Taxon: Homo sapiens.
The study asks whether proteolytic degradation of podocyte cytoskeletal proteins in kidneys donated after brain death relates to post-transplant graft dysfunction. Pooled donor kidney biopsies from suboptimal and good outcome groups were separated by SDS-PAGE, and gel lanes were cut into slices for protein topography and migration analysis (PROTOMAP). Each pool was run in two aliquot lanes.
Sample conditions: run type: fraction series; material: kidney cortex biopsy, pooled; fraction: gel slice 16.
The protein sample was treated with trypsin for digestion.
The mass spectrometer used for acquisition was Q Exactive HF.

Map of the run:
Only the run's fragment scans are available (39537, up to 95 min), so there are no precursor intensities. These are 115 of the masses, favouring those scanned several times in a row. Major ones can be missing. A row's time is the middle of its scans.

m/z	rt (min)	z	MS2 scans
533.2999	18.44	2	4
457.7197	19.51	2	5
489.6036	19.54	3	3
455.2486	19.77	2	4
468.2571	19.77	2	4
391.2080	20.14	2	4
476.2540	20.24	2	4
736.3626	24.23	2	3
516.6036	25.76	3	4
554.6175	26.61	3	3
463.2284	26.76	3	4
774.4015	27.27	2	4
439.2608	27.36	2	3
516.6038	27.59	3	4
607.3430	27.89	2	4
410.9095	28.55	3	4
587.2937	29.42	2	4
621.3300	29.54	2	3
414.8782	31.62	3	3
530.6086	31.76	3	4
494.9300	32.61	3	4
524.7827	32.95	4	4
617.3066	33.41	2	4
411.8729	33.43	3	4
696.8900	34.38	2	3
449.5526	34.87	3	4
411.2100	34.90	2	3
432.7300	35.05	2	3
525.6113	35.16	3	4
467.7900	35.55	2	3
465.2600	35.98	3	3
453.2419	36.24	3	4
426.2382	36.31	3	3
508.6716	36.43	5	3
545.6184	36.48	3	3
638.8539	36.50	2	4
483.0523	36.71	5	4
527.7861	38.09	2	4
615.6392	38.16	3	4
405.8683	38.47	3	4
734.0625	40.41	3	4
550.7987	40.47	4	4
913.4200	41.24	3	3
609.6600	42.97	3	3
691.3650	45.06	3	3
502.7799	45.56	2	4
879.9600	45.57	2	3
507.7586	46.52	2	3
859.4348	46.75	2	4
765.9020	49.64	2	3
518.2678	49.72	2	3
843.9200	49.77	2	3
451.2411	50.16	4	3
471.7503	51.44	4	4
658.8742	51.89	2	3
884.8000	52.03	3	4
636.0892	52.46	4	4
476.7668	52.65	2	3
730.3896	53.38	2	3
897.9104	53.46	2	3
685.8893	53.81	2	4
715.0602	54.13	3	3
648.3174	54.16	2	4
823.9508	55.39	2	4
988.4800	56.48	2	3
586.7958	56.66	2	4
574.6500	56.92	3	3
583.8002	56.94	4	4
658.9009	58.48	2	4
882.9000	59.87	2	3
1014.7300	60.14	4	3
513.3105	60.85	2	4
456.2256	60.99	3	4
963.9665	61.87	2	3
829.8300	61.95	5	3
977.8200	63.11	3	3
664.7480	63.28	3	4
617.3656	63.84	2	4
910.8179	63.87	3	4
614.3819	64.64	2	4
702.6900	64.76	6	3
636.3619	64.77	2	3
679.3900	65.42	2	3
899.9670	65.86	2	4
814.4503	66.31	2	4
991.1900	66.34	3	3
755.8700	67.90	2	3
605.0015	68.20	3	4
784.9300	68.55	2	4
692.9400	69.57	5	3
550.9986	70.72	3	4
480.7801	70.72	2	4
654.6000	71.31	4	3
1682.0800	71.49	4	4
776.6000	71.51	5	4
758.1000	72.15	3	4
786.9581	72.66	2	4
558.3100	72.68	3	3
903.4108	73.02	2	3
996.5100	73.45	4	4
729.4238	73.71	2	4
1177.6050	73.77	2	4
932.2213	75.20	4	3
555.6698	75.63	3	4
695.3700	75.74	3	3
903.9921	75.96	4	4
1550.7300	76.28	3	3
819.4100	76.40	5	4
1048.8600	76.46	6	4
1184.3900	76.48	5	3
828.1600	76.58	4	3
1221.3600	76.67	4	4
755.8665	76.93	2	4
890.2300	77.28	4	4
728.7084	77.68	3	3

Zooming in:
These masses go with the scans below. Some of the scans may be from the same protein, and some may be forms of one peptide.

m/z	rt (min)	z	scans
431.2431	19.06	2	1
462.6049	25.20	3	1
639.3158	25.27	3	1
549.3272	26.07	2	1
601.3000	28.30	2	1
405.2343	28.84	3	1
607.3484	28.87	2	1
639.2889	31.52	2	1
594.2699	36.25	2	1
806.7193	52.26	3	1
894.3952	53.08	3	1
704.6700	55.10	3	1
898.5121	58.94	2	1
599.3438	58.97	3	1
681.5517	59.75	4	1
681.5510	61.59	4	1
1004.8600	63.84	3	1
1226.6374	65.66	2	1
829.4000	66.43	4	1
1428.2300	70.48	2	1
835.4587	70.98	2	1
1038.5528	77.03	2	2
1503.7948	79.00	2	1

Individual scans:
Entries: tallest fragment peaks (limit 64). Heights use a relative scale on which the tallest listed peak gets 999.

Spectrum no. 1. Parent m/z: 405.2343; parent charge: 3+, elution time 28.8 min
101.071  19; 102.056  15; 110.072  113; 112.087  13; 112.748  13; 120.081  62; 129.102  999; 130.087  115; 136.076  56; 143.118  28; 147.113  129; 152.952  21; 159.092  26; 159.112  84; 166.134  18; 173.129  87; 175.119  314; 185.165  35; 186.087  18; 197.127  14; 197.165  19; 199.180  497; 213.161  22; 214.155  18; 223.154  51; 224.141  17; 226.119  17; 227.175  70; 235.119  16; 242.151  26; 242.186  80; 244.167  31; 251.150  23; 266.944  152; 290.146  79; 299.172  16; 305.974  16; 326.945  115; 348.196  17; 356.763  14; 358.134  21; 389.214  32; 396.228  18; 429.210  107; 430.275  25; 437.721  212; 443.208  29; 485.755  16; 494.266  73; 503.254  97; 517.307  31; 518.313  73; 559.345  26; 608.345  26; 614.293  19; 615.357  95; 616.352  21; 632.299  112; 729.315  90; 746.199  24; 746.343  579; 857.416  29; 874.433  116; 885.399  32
Assignment: LILKNENVDR
Est. probability: 99%
Source protein: Outer mitochondrial transmembrane helix translocase (ATAD1, Q8NBU5)
Assigned peaks:
m/z 102.06: immonium E
m/z 112.09: immonium R-NH3
m/z 175.12: y1
m/z 199.18: a2
m/z 227.18: b2
m/z 242.19: int(LK)
m/z 290.15: y2
m/z 358.13: int(NEN)
m/z 389.21: y3
m/z 429.21: y7-NH3 2+
m/z 437.72: y7 2+
m/z 485.76: y8-NH3 2+
m/z 494.27: y8 2+
m/z 503.25: y4
m/z 614.29: y5-H2O
m/z 632.30: y5
m/z 729.32: y6-NH3
m/z 746.34: y6
m/z 857.42: y7-NH3
m/z 874.43: y7

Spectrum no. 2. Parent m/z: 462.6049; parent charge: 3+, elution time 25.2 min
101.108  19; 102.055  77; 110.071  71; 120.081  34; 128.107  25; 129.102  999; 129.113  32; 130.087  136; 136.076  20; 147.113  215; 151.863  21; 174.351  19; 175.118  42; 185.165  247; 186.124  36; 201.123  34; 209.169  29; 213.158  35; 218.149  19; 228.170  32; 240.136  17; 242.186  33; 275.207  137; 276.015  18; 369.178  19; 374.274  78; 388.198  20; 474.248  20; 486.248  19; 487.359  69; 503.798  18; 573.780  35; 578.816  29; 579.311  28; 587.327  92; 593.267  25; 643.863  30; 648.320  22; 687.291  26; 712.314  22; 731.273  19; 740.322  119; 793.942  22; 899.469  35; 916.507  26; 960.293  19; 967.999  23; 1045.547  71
Assignment: VLKEEGNELVKK
Est. probability: 99%
Source protein: Mitochondrial import receptor subunit TOM34 (TOMM34, Q15785)
Assigned peaks:
m/z 101.11: immonium K
m/z 102.06: immonium E
m/z 129.10: y1-H2O
m/z 130.09: y1-NH3
m/z 147.11: y1
m/z 185.17: a2
m/z 213.16: b2
m/z 275.21: y2
m/z 374.27: y3
m/z 487.36: y4
m/z 578.82: y10-NH3 2+
m/z 587.33: y10 2+
m/z 643.86: y11 2+
m/z 899.47: y8-NH3
m/z 916.51: y8
m/z 1045.55: y9

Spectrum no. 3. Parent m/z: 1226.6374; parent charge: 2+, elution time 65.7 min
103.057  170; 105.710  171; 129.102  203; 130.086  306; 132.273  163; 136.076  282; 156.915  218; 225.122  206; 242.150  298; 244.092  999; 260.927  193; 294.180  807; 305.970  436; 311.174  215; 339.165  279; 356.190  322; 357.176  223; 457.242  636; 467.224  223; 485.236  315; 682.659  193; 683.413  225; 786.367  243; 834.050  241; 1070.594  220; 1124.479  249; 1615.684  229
Assignment: ENLQLNQETEAIKEELLYFK
Est. probability: 90%
Source protein: N-acetyltaurine hydrolase (PTER, Q96BW5)
Assigned peaks:
m/z 129.10: y1-H2O
m/z 130.09: y1-NH3
m/z 136.08: immonium Y
m/z 242.15: int(LQ)
m/z 244.09: b2
m/z 294.18: y2
m/z 339.17: b3-H2O
m/z 356.19: int(NLQ)
m/z 357.18: b3
m/z 457.24: y3
m/z 467.22: b4-H2O
m/z 485.24: b4
m/z 683.41: y5

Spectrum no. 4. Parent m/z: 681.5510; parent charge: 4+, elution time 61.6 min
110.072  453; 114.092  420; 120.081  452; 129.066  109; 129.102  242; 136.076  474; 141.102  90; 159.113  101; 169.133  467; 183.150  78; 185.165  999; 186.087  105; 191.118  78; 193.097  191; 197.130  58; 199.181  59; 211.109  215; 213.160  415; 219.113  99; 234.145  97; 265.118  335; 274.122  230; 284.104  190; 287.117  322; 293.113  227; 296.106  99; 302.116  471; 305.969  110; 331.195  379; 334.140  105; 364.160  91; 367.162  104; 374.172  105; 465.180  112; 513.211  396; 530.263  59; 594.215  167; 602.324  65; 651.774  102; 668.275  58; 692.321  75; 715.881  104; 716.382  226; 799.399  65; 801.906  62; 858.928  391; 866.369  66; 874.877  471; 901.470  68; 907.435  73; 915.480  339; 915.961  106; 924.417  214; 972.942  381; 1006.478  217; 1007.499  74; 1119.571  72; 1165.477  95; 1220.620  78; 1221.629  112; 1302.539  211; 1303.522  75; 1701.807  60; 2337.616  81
Assignment: (ac)-VC(cam)YEGQPVGEFIHC(cam)LQNHPEHM
Est. probability: 40%
Source protein: Glycerol-3-phosphate dehydrogenase [NAD(+)], cytoplasmic (GPD1, P21695), if the peptide is right
Assigned peaks:
m/z 110.07: immonium H
m/z 114.09: a1
m/z 120.08: immonium F
m/z 136.08: immonium Y
m/z 169.13: int(PV-CO)
m/z 186.09: int(GQ)
m/z 197.13: int(PV)
m/z 265.12: int(YE-CO)
m/z 274.12: a2
m/z 284.10: b2-H2O
m/z 287.12: y2
m/z 293.11: int(YE)
m/z 302.12: b2
m/z 334.14: int(GEF)
m/z 364.16: int(HPE)
m/z 465.18: b3
m/z 513.21: y4
m/z 594.22: b4
m/z 651.77: y10 2+
m/z 866.37: y14-NH3 2+
m/z 874.88: y14 2+
m/z 924.42: y15 2+
m/z 972.94: y16 2+
m/z 1165.48: y9
m/z 1302.54: y10

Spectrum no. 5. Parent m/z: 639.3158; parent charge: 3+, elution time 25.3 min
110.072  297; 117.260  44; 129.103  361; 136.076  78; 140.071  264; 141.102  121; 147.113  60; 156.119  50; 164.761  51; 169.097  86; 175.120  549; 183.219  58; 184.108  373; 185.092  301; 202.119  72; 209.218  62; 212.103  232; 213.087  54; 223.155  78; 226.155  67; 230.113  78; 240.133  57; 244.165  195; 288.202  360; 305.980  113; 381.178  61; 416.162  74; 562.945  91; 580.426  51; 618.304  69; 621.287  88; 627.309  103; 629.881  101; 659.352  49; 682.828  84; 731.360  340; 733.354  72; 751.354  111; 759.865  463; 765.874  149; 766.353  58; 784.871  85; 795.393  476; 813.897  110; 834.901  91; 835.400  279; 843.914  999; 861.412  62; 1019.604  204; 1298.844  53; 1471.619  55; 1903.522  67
Assignment: QTPAGPETEEEPYRRR
Est. probability: 99%
Source protein: Metaxin-1 (MTX1, Q13505)
Assigned peaks:
m/z 136.08: immonium Y
m/z 141.10: int(PA-CO)
m/z 169.10: int(PA)
m/z 175.12: y1
m/z 202.12: a2
m/z 212.10: b2-H2O
m/z 213.09: b2-NH3
m/z 230.11: b2
m/z 244.17: y3 2+
m/z 381.18: b4-NH3
m/z 562.95: y14 3+
m/z 618.30: y9 2+
m/z 682.83: y10 2+
m/z 731.36: y11 2+
m/z 751.35: y12-NH3 2+
m/z 759.87: y12 2+
m/z 795.39: y13 2+
m/z 834.90: y14-H2O 2+
m/z 835.40: y14-NH3 2+
m/z 843.91: y14 2+

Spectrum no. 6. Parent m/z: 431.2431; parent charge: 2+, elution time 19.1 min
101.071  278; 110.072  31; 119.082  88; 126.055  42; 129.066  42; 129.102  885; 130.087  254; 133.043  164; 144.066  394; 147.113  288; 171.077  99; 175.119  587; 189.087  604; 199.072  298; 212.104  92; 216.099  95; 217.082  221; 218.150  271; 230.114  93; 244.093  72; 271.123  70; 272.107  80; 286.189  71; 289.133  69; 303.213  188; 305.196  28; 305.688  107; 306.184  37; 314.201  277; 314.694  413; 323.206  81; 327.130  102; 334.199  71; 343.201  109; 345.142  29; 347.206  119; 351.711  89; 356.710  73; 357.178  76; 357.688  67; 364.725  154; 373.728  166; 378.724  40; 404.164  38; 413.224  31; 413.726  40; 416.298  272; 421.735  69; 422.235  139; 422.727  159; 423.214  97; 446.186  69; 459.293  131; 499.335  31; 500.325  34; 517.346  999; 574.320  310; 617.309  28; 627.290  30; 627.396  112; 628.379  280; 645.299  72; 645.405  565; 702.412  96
Assignment: DTQTLKR
Est. probability: 99%
Source protein: N-acetyltaurine hydrolase (PTER, Q96BW5)
Assigned peaks:
m/z 101.07: immonium Q
m/z 175.12: y1
m/z 189.09: a2
m/z 199.07: b2-H2O
m/z 212.10: int(TQ-H2O)
m/z 217.08: b2
m/z 230.11: int(TQ)
m/z 286.19: y2-NH3
m/z 303.21: y2
m/z 314.20: y5-H2O 2+
m/z 314.69: y5-NH3 2+
m/z 323.21: y5 2+
m/z 327.13: b3-H2O
m/z 345.14: b3
m/z 364.73: y6-H2O 2+
m/z 373.73: y6 2+
m/z 416.30: y3
m/z 422.24: p-H2O 2+
m/z 422.73: p-NH3 2+
m/z 446.19: b4
m/z 499.34: y4-H2O
m/z 500.33: y4-NH3
m/z 517.35: y4
m/z 627.40: y5-H2O
m/z 628.38: y5-NH3
m/z 645.41: y5

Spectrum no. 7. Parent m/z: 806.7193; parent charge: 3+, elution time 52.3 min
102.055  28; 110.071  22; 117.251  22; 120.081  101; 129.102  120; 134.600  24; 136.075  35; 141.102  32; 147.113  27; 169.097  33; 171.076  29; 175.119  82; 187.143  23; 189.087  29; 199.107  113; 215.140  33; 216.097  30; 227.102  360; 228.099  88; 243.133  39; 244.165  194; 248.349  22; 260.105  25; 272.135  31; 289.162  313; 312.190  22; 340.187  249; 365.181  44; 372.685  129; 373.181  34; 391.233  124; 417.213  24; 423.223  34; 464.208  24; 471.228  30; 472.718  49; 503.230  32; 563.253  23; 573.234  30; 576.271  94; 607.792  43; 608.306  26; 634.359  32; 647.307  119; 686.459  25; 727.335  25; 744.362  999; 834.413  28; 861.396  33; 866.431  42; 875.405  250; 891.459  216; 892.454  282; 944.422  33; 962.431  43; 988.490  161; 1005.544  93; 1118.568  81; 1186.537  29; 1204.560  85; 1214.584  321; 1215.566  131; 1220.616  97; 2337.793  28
Assignment: VC(cam)KDMNLTLEPEIMPAATDNR
Est. probability: 99%
Source protein: Aminoacylase-1 (ACY1, Q03154)
Assigned peaks:
m/z 102.06: immonium E
m/z 141.10: int(PA-CO)
m/z 169.10: int(PA)
m/z 175.12: y1
m/z 187.14: int(LT-CO)
m/z 199.11: int(EP-CO)
m/z 215.14: int(LT)
m/z 227.10: int(EP)
m/z 243.13: int(LE)
m/z 260.11: b2
m/z 272.14: y2-NH3
m/z 289.16: y2
m/z 340.19: int(LEP)
m/z 372.69: y7 2+
m/z 471.23: int(PEIM)
m/z 472.72: b8-H2O 2+
m/z 503.23: b4
m/z 576.27: y5
m/z 607.79: y11 2+
m/z 647.31: y6
m/z 727.34: y7-NH3
m/z 744.36: y7
m/z 861.40: b7
m/z 875.41: y8
m/z 944.42: b8-H2O
m/z 962.43: b8
m/z 988.49: y9
m/z 1186.54: b10-H2O
m/z 1204.56: b10
m/z 1214.58: y11

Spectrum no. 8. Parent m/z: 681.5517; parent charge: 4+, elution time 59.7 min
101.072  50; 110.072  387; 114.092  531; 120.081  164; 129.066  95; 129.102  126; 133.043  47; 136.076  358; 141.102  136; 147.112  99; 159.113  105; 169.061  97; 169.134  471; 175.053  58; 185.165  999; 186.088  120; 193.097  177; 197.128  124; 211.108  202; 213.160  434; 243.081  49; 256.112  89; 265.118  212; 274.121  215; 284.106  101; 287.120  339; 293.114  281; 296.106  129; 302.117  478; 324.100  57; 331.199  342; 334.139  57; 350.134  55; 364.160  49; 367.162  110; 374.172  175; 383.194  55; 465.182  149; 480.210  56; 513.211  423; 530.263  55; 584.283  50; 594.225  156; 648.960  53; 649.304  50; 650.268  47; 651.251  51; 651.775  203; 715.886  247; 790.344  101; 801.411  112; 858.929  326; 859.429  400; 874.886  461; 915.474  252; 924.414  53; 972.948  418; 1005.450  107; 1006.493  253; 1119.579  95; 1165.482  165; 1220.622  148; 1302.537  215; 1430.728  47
Assignment: (ac)-VC(cam)YEGQPVGEFIHC(cam)LQNHPEHM
Est. probability: 90%
Source protein: Glycerol-3-phosphate dehydrogenase [NAD(+)], cytoplasmic (GPD1, P21695)
Assigned peaks:
m/z 101.07: immonium Q
m/z 110.07: immonium H
m/z 114.09: a1
m/z 120.08: immonium F
m/z 133.04: immonium C(cam)
m/z 136.08: immonium Y
m/z 169.13: int(PV-CO)
m/z 186.09: int(GQ)
m/z 197.13: int(PV)
m/z 265.12: int(YE-CO)
m/z 274.12: a2
m/z 284.11: b2-H2O
m/z 287.12: y2
m/z 293.11: int(YE)
m/z 296.11: int(C(cam)Y-CO)
m/z 302.12: b2
m/z 324.10: int(C(cam)Y)
m/z 334.14: int(GEF)
m/z 350.13: int(YEG)
m/z 364.16: int(HPE)
m/z 383.19: int(PVGE)
m/z 465.18: b3
m/z 513.21: y4
m/z 530.26: int(PVGEF)
m/z 594.23: b4
m/z 648.96: y16 3+
m/z 650.27: y5
m/z 651.25: b5
m/z 651.78: y10 2+
m/z 874.89: y14 2+
m/z 924.41: y15 2+
m/z 972.95: y16 2+
m/z 1005.45: y8
m/z 1165.48: y9
m/z 1302.54: y10

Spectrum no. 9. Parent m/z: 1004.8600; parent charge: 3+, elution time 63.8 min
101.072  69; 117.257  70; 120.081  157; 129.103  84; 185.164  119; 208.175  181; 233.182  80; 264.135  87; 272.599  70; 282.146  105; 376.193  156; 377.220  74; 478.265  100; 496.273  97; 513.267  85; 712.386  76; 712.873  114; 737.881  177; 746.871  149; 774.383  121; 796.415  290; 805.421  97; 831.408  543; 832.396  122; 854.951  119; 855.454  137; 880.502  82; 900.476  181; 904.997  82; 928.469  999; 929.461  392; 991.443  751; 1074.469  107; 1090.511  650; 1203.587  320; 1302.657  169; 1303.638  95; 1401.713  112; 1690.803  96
Assignment: RLQAEGC(cam)LPPSLTSVVVIVC(cam)GGNNINSR selected as M+2
Est. probability: 90%
Source protein: Serine dehydratase-like (SDSL, Q96GA7)
Assigned peaks:
m/z 101.07: immonium Q
m/z 264.14: int(PPS-H2O)
m/z 282.15: int(PPS)
m/z 376.19: y3
m/z 496.27: int(PPSLT)
m/z 513.27: b9 2+
m/z 712.39: b13 2+
m/z 746.87: b14-H2O 2+
m/z 774.38: y7
m/z 796.42: b15-H2O 2+
m/z 805.42: b15 2+
m/z 831.41: y8
m/z 854.95: b16 2+
m/z 855.45: b16 2+ iso1
m/z 900.48: a8
m/z 928.47: b8
m/z 991.44: y9
m/z 1090.51: y10
m/z 1203.59: y11
m/z 1302.66: y12
m/z 1401.71: y13

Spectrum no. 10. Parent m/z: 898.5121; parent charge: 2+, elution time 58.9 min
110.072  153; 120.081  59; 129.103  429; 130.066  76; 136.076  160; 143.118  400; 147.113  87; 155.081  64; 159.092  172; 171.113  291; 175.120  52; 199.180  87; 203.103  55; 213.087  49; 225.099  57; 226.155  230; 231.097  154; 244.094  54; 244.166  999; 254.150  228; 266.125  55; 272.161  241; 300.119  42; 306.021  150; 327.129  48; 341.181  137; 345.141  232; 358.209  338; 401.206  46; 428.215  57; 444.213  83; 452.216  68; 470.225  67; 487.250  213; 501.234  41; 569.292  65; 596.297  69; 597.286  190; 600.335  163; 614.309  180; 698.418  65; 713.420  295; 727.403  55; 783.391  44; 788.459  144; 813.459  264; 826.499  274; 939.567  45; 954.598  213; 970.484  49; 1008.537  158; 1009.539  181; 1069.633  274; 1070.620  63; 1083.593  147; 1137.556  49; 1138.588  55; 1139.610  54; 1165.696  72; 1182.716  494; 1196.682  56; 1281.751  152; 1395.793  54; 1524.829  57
Assignment: GITENVLDKILIENPK
Est. probability: 99%
Source protein: N-acetyltaurine hydrolase (PTER, Q96BW5)
Assigned peaks:
m/z 129.10: y1-H2O
m/z 143.12: a2
m/z 147.11: y1
m/z 171.11: b2
m/z 203.10: int(TE-CO)
m/z 213.09: int(TE-H2O)
m/z 226.16: y2-H2O
m/z 231.10: int(TE)
m/z 244.09: int(EN)
m/z 244.17: y2
m/z 254.15: b3-H2O
m/z 272.16: b3
m/z 327.13: int(TEN-H2O)
m/z 341.18: y3-NH3
m/z 345.14: int(TEN)
m/z 358.21: y3
m/z 401.21: b4
m/z 470.23: y4-NH3
m/z 487.25: y4
m/z 596.30: b6-H2O
m/z 597.29: b6-NH3
m/z 600.34: y5
m/z 614.31: b6
m/z 698.42: y12 2+
m/z 713.42: y6
m/z 727.40: b7
m/z 813.46: y14 2+
m/z 826.50: y7
m/z 954.60: y8
m/z 1069.63: y9
m/z 1083.59: b10
m/z 1165.70: y10-NH3
m/z 1182.72: y10
m/z 1196.68: b11
m/z 1395.79: y12

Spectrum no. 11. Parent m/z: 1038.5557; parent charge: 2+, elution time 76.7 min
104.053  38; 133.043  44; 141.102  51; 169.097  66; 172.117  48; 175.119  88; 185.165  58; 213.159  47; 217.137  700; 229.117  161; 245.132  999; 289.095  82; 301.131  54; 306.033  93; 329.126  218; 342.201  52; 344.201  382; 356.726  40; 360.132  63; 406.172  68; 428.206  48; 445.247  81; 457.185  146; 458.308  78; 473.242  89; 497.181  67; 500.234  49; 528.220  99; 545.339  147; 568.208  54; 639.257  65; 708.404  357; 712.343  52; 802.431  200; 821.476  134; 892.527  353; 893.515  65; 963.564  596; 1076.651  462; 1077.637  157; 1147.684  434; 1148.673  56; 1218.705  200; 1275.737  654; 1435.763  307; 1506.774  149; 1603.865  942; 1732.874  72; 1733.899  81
Assignment: MLVEPAC(cam)GAALAAIYSGLLR
Est. probability: 99%
Source protein: Serine dehydratase-like (SDSL, Q96GA7)
Assigned peaks:
m/z 104.05: immonium M
m/z 133.04: immonium C(cam)
m/z 141.10: int(PA-CO)
m/z 169.10: int(PA)
m/z 175.12: y1
m/z 185.17: int(LV-CO)
m/z 213.16: int(LV)
m/z 217.14: a2
m/z 229.12: int(VE)
m/z 245.13: b2
m/z 289.10: int(AC(cam)G)
m/z 329.13: int(PAC(cam))
m/z 342.20: int(LVE)
m/z 344.20: b3
m/z 360.13: int(AC(cam)GA)
m/z 445.25: a4
m/z 457.19: int(PAC(cam)GA)
m/z 458.31: y4
m/z 473.24: b4
m/z 528.22: int(PAC(cam)GAA)
m/z 545.34: y5
m/z 708.40: y6
m/z 802.43: y16 2+
m/z 821.48: y7
m/z 892.53: y8
m/z 963.56: y9
m/z 1076.65: y10
m/z 1147.68: y11
m/z 1218.71: y12
m/z 1275.74: y13
m/z 1435.76: y14
m/z 1603.87: y16
m/z 1732.87: y17

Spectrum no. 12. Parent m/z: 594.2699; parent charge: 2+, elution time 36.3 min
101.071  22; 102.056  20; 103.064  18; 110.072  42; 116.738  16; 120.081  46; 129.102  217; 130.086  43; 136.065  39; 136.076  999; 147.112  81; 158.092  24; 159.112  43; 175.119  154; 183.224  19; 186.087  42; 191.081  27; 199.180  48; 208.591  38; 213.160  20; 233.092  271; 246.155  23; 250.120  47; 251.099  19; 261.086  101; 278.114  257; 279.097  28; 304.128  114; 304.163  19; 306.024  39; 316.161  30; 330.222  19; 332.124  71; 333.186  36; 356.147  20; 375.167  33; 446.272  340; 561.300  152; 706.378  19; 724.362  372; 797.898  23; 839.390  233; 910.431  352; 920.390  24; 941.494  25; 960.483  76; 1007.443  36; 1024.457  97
Assignment: YNADYDLSAR
Est. probability: 99%
Source protein: Metaxin-1 (MTX1, Q13505)
Assigned peaks:
m/z 136.08: immonium Y
m/z 158.09: y1-NH3
m/z 175.12: y1
m/z 186.09: int(NA)
m/z 246.16: y2
m/z 250.12: a2
m/z 261.09: b2-NH3
m/z 278.11: b2
m/z 279.10: int(DY)
m/z 316.16: y3-NH3
m/z 332.12: b3-NH3
m/z 333.19: y3
m/z 446.27: y4
m/z 561.30: y5
m/z 724.36: y6
m/z 839.39: y7
m/z 910.43: y8
m/z 1007.44: y9-NH3
m/z 1024.46: y9

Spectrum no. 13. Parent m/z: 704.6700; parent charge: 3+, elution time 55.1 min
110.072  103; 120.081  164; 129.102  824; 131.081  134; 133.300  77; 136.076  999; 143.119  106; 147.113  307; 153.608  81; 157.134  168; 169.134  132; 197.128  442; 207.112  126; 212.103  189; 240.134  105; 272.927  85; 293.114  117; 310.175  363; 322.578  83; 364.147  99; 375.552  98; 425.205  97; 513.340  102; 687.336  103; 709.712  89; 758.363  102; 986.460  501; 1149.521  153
Assignment: ASAYEALEKYPMAYVDYK
Est. probability: 90%
Source protein: Mitochondrial import receptor subunit TOM34 (TOMM34, Q15785)
Assigned peaks:
m/z 129.10: y1-H2O
m/z 131.08: a2
m/z 136.08: immonium Y
m/z 147.11: y1
m/z 212.10: b3-H2O
m/z 293.11: int(YE)
m/z 310.18: y2
m/z 364.15: int(AYE)
m/z 425.21: y3
m/z 687.34: y5
m/z 758.36: y6
m/z 986.46: y8
m/z 1149.52: y9

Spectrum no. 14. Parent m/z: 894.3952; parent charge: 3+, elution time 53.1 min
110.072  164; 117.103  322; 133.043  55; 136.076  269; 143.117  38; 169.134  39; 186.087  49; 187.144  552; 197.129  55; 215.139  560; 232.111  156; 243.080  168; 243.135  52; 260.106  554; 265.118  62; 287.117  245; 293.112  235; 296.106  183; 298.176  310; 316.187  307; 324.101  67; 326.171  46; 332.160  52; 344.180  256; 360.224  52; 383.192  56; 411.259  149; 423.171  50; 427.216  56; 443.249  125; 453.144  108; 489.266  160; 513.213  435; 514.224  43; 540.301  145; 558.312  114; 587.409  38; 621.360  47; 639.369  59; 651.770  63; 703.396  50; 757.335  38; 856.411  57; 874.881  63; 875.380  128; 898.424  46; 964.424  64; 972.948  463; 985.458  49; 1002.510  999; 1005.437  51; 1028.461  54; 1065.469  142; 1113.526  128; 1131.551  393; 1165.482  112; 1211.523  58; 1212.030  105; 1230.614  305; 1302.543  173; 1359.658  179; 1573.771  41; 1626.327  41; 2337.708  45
Relative to scan 8, this peptide measures about 42.01 Da lighter. The peaks in common include scan 8's y2, y4, y9, y10, y10 2+, y14 2+ and y16 2+. Shifted by that mass: that scan's b2 to 260.11, b3 to 423.17.
Assignment: VC(cam)YEGQPVGEFIHC(cam)LQNHPEHM
Est. probability: 90%
Source protein: Glycerol-3-phosphate dehydrogenase [NAD(+)], cytoplasmic (GPD1, P21695)
Assigned peaks:
m/z 110.07: immonium H
m/z 133.04: immonium C(cam)
m/z 136.08: immonium Y
m/z 232.11: a2
m/z 260.11: b2
m/z 287.12: y2
m/z 383.19: int(PVGE)
m/z 423.17: b3
m/z 453.14: int(C(cam)YE)
m/z 513.21: y4
m/z 651.77: y10 2+
m/z 874.88: y14 2+
m/z 875.38: y14 2+ iso1
m/z 964.42: y16-NH3 2+
m/z 972.95: y16 2+
m/z 1028.46: y17-NH3 2+
m/z 1065.47: y18 2+
m/z 1165.48: y9
m/z 1211.52: y20 2+
m/z 1212.03: y20 2+ iso1
m/z 1302.54: y10
Probable co-eluting peptide: TITLEVEPSDTIENVK, 2+, precursor 894.47. Ions: b2 215.14, b3 316.19, y3 360.22, y4 489.27, b5 558.31, y6 703.40, y9 1002.51, y10 1131.55, y11 1230.61, y12 1359.66

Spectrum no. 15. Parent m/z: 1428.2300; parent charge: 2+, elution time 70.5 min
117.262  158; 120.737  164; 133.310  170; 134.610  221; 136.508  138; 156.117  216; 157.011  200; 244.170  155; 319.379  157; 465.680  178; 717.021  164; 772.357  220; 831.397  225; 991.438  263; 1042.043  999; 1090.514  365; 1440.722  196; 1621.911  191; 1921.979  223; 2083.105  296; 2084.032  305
Assignment: LQAEGC(cam)LPPSLTSVVVIVC(cam)GGNNINSR selected as M+1
Est. probability: 60%
Source protein: Serine dehydratase-like (SDSL, Q96GA7), if the peptide is right
Assigned peaks:
m/z 772.36: b7
m/z 831.40: y8
m/z 991.44: y9
m/z 1042.04: y20 2+
m/z 1090.51: y10
m/z 2083.11: y20

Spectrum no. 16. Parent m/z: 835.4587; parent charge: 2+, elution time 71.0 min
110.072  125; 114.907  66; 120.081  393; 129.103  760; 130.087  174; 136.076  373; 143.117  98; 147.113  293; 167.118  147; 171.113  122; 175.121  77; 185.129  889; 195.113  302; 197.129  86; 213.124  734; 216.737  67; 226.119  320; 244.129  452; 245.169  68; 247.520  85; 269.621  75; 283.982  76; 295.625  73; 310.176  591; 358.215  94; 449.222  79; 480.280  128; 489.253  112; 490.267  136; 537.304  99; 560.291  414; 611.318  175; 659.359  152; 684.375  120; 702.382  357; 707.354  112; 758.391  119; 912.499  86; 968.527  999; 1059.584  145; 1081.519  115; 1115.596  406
Assignment: (ac)-GLVDKFPLFMAVYK
Est. probability: 80%
Source protein: Glycerol-3-phosphate dehydrogenase [NAD(+)], cytoplasmic (GPD1, P21695), if the peptide is right
Assigned peaks:
m/z 120.08: immonium F
m/z 129.10: y1-H2O
m/z 130.09: y1-NH3
m/z 136.08: immonium Y
m/z 143.12: int(AV-CO)
m/z 147.11: y1
m/z 171.11: int(AV)
m/z 185.13: a2
m/z 195.11: b2-H2O
m/z 213.12: b2
m/z 244.13: int(DK)
m/z 310.18: y2
m/z 358.22: int(FPL)
m/z 449.22: int(FMAV)
m/z 480.28: y4
m/z 489.25: int(PLFM)
m/z 490.27: int(VDKF)
m/z 537.30: b5-H2O
m/z 560.29: int(PLFMA)
m/z 611.32: y5
m/z 659.36: int(PLFMAV)
m/z 684.38: b6-H2O
m/z 702.38: b6
m/z 758.39: y6
m/z 968.53: y8
m/z 1059.58: b9
m/z 1115.60: y9

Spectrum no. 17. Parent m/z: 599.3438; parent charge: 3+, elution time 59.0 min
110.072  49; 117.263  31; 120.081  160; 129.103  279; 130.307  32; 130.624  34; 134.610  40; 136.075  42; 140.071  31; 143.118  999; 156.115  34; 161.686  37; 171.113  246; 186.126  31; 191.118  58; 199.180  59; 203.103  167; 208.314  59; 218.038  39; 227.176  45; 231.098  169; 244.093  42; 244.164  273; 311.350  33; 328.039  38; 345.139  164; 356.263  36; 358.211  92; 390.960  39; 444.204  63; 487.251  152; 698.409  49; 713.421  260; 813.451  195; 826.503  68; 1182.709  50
The same neutral mass as scan 10, at another charge and at about the same time. The peaks in common include scan 10's y2, y3, y4, y6, y7, y10, y12 2+ and y14 2+.
Assignment: GITENVLDKILIENPK
Est. probability: 99%
Source protein: N-acetyltaurine hydrolase (PTER, Q96BW5)
Assigned peaks:
m/z 129.10: y1-H2O
m/z 143.12: a2
m/z 171.11: b2
m/z 199.18: int(IL-CO)
m/z 203.10: int(TE-CO)
m/z 227.18: int(IL)
m/z 231.10: int(TE)
m/z 244.09: int(EN)
m/z 244.16: y2
m/z 345.14: int(TEN)
m/z 358.21: y3
m/z 487.25: y4
m/z 698.41: y12 2+
m/z 713.42: y6
m/z 813.45: y14 2+
m/z 826.50: y7
m/z 1182.71: y10

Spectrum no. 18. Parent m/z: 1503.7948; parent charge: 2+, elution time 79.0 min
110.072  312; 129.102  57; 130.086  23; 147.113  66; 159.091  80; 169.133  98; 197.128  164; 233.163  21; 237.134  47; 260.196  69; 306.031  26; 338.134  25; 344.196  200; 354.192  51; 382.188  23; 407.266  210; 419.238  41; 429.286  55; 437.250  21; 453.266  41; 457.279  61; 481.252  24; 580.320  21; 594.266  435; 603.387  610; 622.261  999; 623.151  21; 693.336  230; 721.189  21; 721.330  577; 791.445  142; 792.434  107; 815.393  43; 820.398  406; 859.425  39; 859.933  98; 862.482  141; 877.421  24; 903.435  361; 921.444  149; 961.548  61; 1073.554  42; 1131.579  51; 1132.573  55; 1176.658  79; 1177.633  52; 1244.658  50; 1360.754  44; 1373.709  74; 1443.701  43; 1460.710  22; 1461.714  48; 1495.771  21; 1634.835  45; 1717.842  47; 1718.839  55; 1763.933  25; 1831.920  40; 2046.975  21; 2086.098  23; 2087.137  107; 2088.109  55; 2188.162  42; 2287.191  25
Assignment: (pyro)-QEPFHVVTPLLESWALSQVAGMPVFLK
Est. probability: 99%
Source protein: Serine dehydratase-like (SDSL, Q96GA7)
Assigned peaks:
m/z 110.07: immonium H
m/z 129.10: y1-H2O
m/z 130.09: y1-NH3
m/z 147.11: y1
m/z 159.09: immonium W
m/z 169.13: int(PV-CO)
m/z 197.13: int(PV)
m/z 237.13: int(HV)
m/z 260.20: y2
m/z 338.13: b3
m/z 344.20: int(PVF)
m/z 382.19: int(PFH)
m/z 407.27: y3
m/z 437.25: int(HVVT)
m/z 453.27: int(PLLE)
m/z 457.28: int(PVFL)
m/z 481.25: int(PFHV)
m/z 580.32: int(PFHVV)
m/z 594.27: a5
m/z 603.39: y5
m/z 622.26: b5
m/z 693.34: a6
m/z 721.33: b6
m/z 791.45: y7
m/z 815.39: b14-NH3 2+
m/z 820.40: b7
m/z 859.43: b15 2+
m/z 862.48: y8
m/z 903.44: b8-H2O
m/z 921.44: b8
m/z 961.55: y9
m/z 1131.58: b10
m/z 1132.57: b10 iso1
m/z 1176.66: y11
m/z 1244.66: b11
m/z 1360.75: y13
m/z 1373.71: b12
m/z 1443.70: b13-NH3
m/z 1717.84: b15
m/z 1718.84: b15 iso1

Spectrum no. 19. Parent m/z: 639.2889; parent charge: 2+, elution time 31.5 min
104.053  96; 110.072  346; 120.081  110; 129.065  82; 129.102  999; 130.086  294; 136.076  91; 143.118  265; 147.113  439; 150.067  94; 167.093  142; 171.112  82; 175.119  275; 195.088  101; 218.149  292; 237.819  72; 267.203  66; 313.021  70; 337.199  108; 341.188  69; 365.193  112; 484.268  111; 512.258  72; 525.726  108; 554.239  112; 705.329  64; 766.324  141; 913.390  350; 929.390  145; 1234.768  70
Assignment: GIGHFC(cam)QEMAK
Est. probability: 90%
Source protein: Serine dehydratase-like (SDSL, Q96GA7)
Assigned peaks:
m/z 104.05: immonium M
m/z 110.07: immonium H
m/z 120.08: immonium F
m/z 129.10: y1-H2O
m/z 130.09: y1-NH3
m/z 143.12: a2
m/z 147.11: y1
m/z 167.09: int(GH-CO)
m/z 171.11: b2
m/z 195.09: int(GH)
m/z 218.15: y2
m/z 337.20: a4
m/z 365.19: b4
m/z 484.27: a5
m/z 512.26: b5
m/z 525.73: y8 2+
m/z 554.24: y9 2+
m/z 766.32: y6
m/z 913.39: y7
m/z 929.39: b8

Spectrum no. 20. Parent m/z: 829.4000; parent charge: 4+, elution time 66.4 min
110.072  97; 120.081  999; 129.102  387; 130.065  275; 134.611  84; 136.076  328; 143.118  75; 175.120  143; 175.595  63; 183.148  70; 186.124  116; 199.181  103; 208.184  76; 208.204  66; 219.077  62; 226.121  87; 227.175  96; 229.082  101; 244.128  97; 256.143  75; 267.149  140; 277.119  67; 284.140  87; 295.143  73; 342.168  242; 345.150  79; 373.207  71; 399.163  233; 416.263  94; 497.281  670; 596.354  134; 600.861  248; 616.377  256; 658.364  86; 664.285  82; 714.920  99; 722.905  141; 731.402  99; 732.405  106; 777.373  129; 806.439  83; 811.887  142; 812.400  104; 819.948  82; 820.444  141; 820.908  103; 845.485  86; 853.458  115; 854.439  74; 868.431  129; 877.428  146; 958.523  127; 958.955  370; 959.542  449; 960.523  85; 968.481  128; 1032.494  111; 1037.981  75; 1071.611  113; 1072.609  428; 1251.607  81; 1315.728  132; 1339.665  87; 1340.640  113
Assignment: GLHNLC(cam)AYC(cam)THILSLYFPWDGAEVPPQR
Est. probability: 90%
Source protein: Metaxin-1 (MTX1, Q13505)
Assigned peaks:
m/z 110.07: immonium H
m/z 120.08: immonium F
m/z 136.08: immonium Y
m/z 143.12: a2
m/z 175.12: y1
m/z 399.16: int(PWD)
m/z 497.28: y4
m/z 596.35: y5
m/z 664.29: b11 2+
m/z 777.37: b13 2+
m/z 811.89: b14-H2O 2+
m/z 853.46: y8
m/z 868.43: b15-H2O 2+
m/z 877.43: b15 2+
m/z 958.96: b16 2+
m/z 968.48: y9
m/z 1032.49: b17 2+
m/z 1251.61: y11

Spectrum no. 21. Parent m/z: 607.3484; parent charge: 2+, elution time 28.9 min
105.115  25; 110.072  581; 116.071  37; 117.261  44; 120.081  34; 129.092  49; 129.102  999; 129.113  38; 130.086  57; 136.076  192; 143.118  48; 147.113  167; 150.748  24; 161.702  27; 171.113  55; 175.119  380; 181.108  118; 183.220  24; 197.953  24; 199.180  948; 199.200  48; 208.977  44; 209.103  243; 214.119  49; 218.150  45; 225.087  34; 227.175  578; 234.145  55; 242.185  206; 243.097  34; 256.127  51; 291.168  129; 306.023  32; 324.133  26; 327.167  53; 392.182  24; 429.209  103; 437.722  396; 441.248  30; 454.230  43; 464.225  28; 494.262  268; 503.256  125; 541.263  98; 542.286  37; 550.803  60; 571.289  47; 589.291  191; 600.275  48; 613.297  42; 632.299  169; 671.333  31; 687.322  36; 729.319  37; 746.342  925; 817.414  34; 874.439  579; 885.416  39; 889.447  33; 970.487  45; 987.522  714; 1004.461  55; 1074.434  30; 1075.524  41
Same neutral mass as scan 1, in a different charge state and at about the same time. The peaks in common include scan 1's b2, y1, y4, y5, y6, y7, y7 2+ and y8 2+.
Assignment: LILKNENVDR
Est. probability: 99%
Source protein: Outer mitochondrial transmembrane helix translocase (ATAD1, Q8NBU5)
Assigned peaks:
m/z 129.11: immonium R
m/z 175.12: y1
m/z 199.18: a2
m/z 214.12: int(NV)
m/z 227.18: b2
m/z 242.19: int(LK)
m/z 429.21: y7-NH3 2+
m/z 437.72: y7 2+
m/z 494.26: y8 2+
m/z 503.26: y4
m/z 550.80: y9 2+
m/z 632.30: y5
m/z 729.32: y6-NH3
m/z 746.34: y6
m/z 874.44: y7
m/z 970.49: y8-NH3
m/z 987.52: y8

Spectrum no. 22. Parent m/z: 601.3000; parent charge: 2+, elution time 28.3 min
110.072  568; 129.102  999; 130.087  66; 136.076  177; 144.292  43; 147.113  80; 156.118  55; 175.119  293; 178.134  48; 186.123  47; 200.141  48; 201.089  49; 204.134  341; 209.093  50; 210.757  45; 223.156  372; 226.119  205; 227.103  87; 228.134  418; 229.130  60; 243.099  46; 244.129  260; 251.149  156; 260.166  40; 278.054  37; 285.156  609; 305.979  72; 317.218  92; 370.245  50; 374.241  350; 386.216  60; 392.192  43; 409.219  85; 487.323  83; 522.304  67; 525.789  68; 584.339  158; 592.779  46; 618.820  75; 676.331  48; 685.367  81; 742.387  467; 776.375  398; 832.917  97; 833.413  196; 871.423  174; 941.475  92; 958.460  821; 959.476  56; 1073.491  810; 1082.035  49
Assignment: KDSEGYIYAR
Est. probability: 99%
Source protein: Aminoacylase-1 (ACY1, Q03154)
Assigned peaks:
m/z 136.08: immonium Y
m/z 175.12: y1
m/z 226.12: b2-H2O
m/z 227.10: b2-NH3
m/z 229.13: y2-NH3
m/z 244.13: b2
m/z 392.19: y3-NH3
m/z 409.22: y3
m/z 522.30: y4
m/z 592.78: p-NH3 2+
m/z 685.37: y5
m/z 742.39: y6
m/z 871.42: y7
m/z 958.46: y8
m/z 1073.49: y9

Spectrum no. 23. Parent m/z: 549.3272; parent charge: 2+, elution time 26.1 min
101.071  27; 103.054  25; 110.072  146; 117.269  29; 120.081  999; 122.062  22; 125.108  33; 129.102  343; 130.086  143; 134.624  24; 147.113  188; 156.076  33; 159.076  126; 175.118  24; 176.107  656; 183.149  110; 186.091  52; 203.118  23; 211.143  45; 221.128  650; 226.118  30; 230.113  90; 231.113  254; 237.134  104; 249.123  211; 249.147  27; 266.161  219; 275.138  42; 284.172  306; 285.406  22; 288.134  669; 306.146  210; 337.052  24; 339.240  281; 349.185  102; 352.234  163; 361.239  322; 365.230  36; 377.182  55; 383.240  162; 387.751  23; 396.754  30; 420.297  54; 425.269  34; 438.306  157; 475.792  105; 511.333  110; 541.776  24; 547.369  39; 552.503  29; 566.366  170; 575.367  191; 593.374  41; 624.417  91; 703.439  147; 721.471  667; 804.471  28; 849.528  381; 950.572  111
Assignment: FTGAPLKVHK
Est. probability: 99%
Source protein: Metaxin-1 (MTX1, Q13505)
Assigned peaks:
m/z 110.07: immonium H
m/z 120.08: immonium F
m/z 129.10: y1-H2O
m/z 130.09: y1-NH3
m/z 147.11: y1
m/z 159.08: int(TG)
m/z 183.15: int(PL-CO)
m/z 211.14: int(PL)
m/z 221.13: a2
m/z 226.12: int(GAP)
m/z 230.11: int(TGA)
m/z 231.11: b2-H2O
m/z 237.13: int(VH)
m/z 249.12: b2
m/z 266.16: y2-H2O
m/z 284.17: y2
m/z 288.13: b3-H2O
m/z 306.15: b3
m/z 339.24: int(PLK)
m/z 349.19: a4
m/z 361.24: y6 2+
m/z 365.23: y3-H2O
m/z 377.18: b4
m/z 383.24: y3
m/z 396.75: y7 2+
m/z 425.27: y8 2+
m/z 438.31: int(PLKV)
m/z 475.79: y9 2+
m/z 511.33: y4
m/z 575.37: int(PLKVH)
m/z 624.42: y5
m/z 721.47: y6
m/z 849.53: y8
m/z 950.57: y9

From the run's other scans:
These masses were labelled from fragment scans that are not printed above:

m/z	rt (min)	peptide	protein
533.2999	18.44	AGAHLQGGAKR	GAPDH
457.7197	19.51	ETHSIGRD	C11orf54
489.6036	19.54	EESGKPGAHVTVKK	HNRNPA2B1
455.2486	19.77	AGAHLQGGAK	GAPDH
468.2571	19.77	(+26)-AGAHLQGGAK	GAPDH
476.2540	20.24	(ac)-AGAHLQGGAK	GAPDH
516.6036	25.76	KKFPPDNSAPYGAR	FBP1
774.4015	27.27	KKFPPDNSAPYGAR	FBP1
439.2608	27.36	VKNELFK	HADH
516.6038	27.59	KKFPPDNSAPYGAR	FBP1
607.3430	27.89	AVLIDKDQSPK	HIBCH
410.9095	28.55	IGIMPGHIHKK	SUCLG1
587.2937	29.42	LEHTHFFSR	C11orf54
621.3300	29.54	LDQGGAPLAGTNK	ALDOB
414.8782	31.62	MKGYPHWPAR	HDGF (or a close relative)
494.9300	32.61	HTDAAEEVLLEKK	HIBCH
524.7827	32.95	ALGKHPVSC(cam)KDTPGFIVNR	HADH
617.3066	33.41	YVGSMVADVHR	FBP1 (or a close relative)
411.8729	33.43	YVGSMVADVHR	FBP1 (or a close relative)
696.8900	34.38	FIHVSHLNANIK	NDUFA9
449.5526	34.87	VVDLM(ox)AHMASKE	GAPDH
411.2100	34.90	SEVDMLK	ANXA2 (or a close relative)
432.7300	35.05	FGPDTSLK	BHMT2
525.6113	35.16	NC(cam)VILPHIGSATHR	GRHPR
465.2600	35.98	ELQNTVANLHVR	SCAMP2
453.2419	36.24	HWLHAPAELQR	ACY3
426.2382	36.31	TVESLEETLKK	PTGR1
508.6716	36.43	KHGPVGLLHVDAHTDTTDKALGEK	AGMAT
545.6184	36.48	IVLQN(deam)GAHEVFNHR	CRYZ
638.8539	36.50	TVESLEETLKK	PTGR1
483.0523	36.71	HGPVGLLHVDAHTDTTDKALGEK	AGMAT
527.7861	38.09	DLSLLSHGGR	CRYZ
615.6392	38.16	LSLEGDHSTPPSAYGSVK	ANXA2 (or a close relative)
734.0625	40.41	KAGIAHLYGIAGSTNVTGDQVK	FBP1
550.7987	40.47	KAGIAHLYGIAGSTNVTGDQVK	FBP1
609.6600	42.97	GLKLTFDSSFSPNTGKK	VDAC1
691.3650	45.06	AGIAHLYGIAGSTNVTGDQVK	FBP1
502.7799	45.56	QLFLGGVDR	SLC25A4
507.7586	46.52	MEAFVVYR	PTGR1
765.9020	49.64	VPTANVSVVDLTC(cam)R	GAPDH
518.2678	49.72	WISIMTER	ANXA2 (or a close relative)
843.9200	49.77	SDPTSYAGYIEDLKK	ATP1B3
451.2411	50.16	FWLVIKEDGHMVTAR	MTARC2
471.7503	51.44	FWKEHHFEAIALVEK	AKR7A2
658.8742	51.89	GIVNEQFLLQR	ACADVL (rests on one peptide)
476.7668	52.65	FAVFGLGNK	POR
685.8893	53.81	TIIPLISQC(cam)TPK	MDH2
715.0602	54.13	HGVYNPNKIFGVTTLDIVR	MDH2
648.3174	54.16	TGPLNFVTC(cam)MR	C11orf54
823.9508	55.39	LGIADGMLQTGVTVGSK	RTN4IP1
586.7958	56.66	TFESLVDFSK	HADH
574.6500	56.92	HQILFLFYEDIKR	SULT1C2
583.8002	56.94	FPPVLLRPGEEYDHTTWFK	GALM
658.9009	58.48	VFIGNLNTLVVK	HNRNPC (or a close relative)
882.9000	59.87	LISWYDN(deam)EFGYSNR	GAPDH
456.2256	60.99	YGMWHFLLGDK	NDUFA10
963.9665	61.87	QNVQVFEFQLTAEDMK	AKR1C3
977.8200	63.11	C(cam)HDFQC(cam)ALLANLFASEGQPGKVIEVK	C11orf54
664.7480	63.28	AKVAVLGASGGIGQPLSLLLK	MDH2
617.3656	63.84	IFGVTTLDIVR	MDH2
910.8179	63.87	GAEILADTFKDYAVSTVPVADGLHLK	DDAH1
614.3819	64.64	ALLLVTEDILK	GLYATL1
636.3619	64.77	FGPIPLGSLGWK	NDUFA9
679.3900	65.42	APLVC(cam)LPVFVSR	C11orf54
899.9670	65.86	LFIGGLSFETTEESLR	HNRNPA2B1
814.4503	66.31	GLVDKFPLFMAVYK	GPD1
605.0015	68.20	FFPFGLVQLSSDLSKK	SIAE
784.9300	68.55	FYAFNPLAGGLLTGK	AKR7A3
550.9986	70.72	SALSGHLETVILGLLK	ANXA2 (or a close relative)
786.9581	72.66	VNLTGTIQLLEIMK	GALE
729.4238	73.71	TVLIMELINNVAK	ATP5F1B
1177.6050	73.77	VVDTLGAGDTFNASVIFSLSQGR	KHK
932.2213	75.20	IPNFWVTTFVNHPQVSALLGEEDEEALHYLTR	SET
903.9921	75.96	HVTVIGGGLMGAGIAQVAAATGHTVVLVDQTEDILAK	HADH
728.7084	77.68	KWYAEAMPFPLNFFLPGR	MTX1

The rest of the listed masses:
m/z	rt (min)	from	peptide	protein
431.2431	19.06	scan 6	DTQTLKR	PTER
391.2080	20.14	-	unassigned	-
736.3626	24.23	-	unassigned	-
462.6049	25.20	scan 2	VLKEEGNELVKK	TOMM34
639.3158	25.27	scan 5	QTPAGPETEEEPYRRR	MTX1
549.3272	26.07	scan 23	FTGAPLKVHK	MTX1
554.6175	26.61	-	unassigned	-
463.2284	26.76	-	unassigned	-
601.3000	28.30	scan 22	KDSEGYIYAR	ACY1
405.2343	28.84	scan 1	LILKNENVDR	ATAD1
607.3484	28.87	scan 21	LILKNENVDR	ATAD1
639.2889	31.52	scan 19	GIGHFC(cam)QEMAK	SDSL
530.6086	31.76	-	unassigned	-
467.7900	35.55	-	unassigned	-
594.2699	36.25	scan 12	YNADYDLSAR	MTX1
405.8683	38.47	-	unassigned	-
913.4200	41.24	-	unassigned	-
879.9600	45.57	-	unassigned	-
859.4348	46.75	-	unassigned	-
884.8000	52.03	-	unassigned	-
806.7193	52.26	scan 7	VC(cam)KDMNLTLEPEIMPAATDNR	ACY1
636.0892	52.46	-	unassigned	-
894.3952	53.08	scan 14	VC(cam)YEGQPVGEFIHC(cam)LQNHPEHM	GPD1
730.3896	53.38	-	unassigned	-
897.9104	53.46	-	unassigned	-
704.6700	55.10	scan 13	ASAYEALEKYPMAYVDYK	TOMM34
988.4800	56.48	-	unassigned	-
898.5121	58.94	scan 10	GITENVLDKILIENPK	PTER
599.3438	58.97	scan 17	GITENVLDKILIENPK	PTER
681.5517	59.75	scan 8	(ac)-VC(cam)YEGQPVGEFIHC(cam)LQNHPEHM	GPD1
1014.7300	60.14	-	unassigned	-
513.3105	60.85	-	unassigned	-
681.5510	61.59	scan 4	(ac)-VC(cam)YEGQPVGEFIHC(cam)LQNHPEHM (only a guess)	GPD1, if the peptide is right
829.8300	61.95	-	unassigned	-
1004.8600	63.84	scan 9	RLQAEGC(cam)LPPSLTSVVVIVC(cam)GGNNINSR selected as M+2	SDSL
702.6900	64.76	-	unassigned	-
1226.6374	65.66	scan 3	ENLQLNQETEAIKEELLYFK	PTER
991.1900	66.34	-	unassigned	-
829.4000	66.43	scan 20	GLHNLC(cam)AYC(cam)THILSLYFPWDGAEVPPQR	MTX1
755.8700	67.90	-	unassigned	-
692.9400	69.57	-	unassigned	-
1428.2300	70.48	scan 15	LQAEGC(cam)LPPSLTSVVVIVC(cam)GGNNINSR selected as M+1 (uncertain)	SDSL, if the peptide is right
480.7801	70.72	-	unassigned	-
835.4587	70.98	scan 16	(ac)-GLVDKFPLFMAVYK (uncertain)	GPD1, if the peptide is right
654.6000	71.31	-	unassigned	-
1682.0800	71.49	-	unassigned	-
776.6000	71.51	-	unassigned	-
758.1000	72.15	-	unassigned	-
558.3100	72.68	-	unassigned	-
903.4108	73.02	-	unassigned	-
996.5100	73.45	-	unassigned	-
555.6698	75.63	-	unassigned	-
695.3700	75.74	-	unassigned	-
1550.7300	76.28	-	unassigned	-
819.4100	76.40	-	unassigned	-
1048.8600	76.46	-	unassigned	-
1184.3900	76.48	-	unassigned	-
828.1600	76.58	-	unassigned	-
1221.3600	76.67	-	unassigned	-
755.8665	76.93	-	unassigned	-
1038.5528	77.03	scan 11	MLVEPAC(cam)GAALAAIYSGLLR	SDSL
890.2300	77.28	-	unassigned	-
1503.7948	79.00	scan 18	(pyro)-QEPFHVVTPLLESWALSQVAGMPVFLK	SDSL

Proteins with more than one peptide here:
- Scans 2 and 13: 2 peptides of Mitochondrial import receptor subunit TOM34 (TOMM34, Q15785). These scans cover residues 92-109 and 195-206 of its 309 residues.
- Scans 3, 6, 10 and 17: 3 peptides of N-acetyltaurine hydrolase (PTER, Q96BW5). These scans cover residues 69-88, 106-112 and 328-343 of its 349 residues.
- Scans 5, 12, 20 and 23: 4 peptides of Metaxin-1 (MTX1, Q13505). These scans cover residues 181-190, 228-237 and 375-418 of its 466 residues.
- Scans 7 and 22: 2 peptides of Aminoacylase-1 (ACY1, Q03154). These scans cover residues 100-109 and 330-350 of its 408 residues.
- Scans 9, 11, 18 and 19: 4 peptides of Serine dehydratase-like (SDSL, Q96GA7). These scans cover residues 11-37, 51-61 and 270-317 of its 329 residues. Scan 15 may belong here too.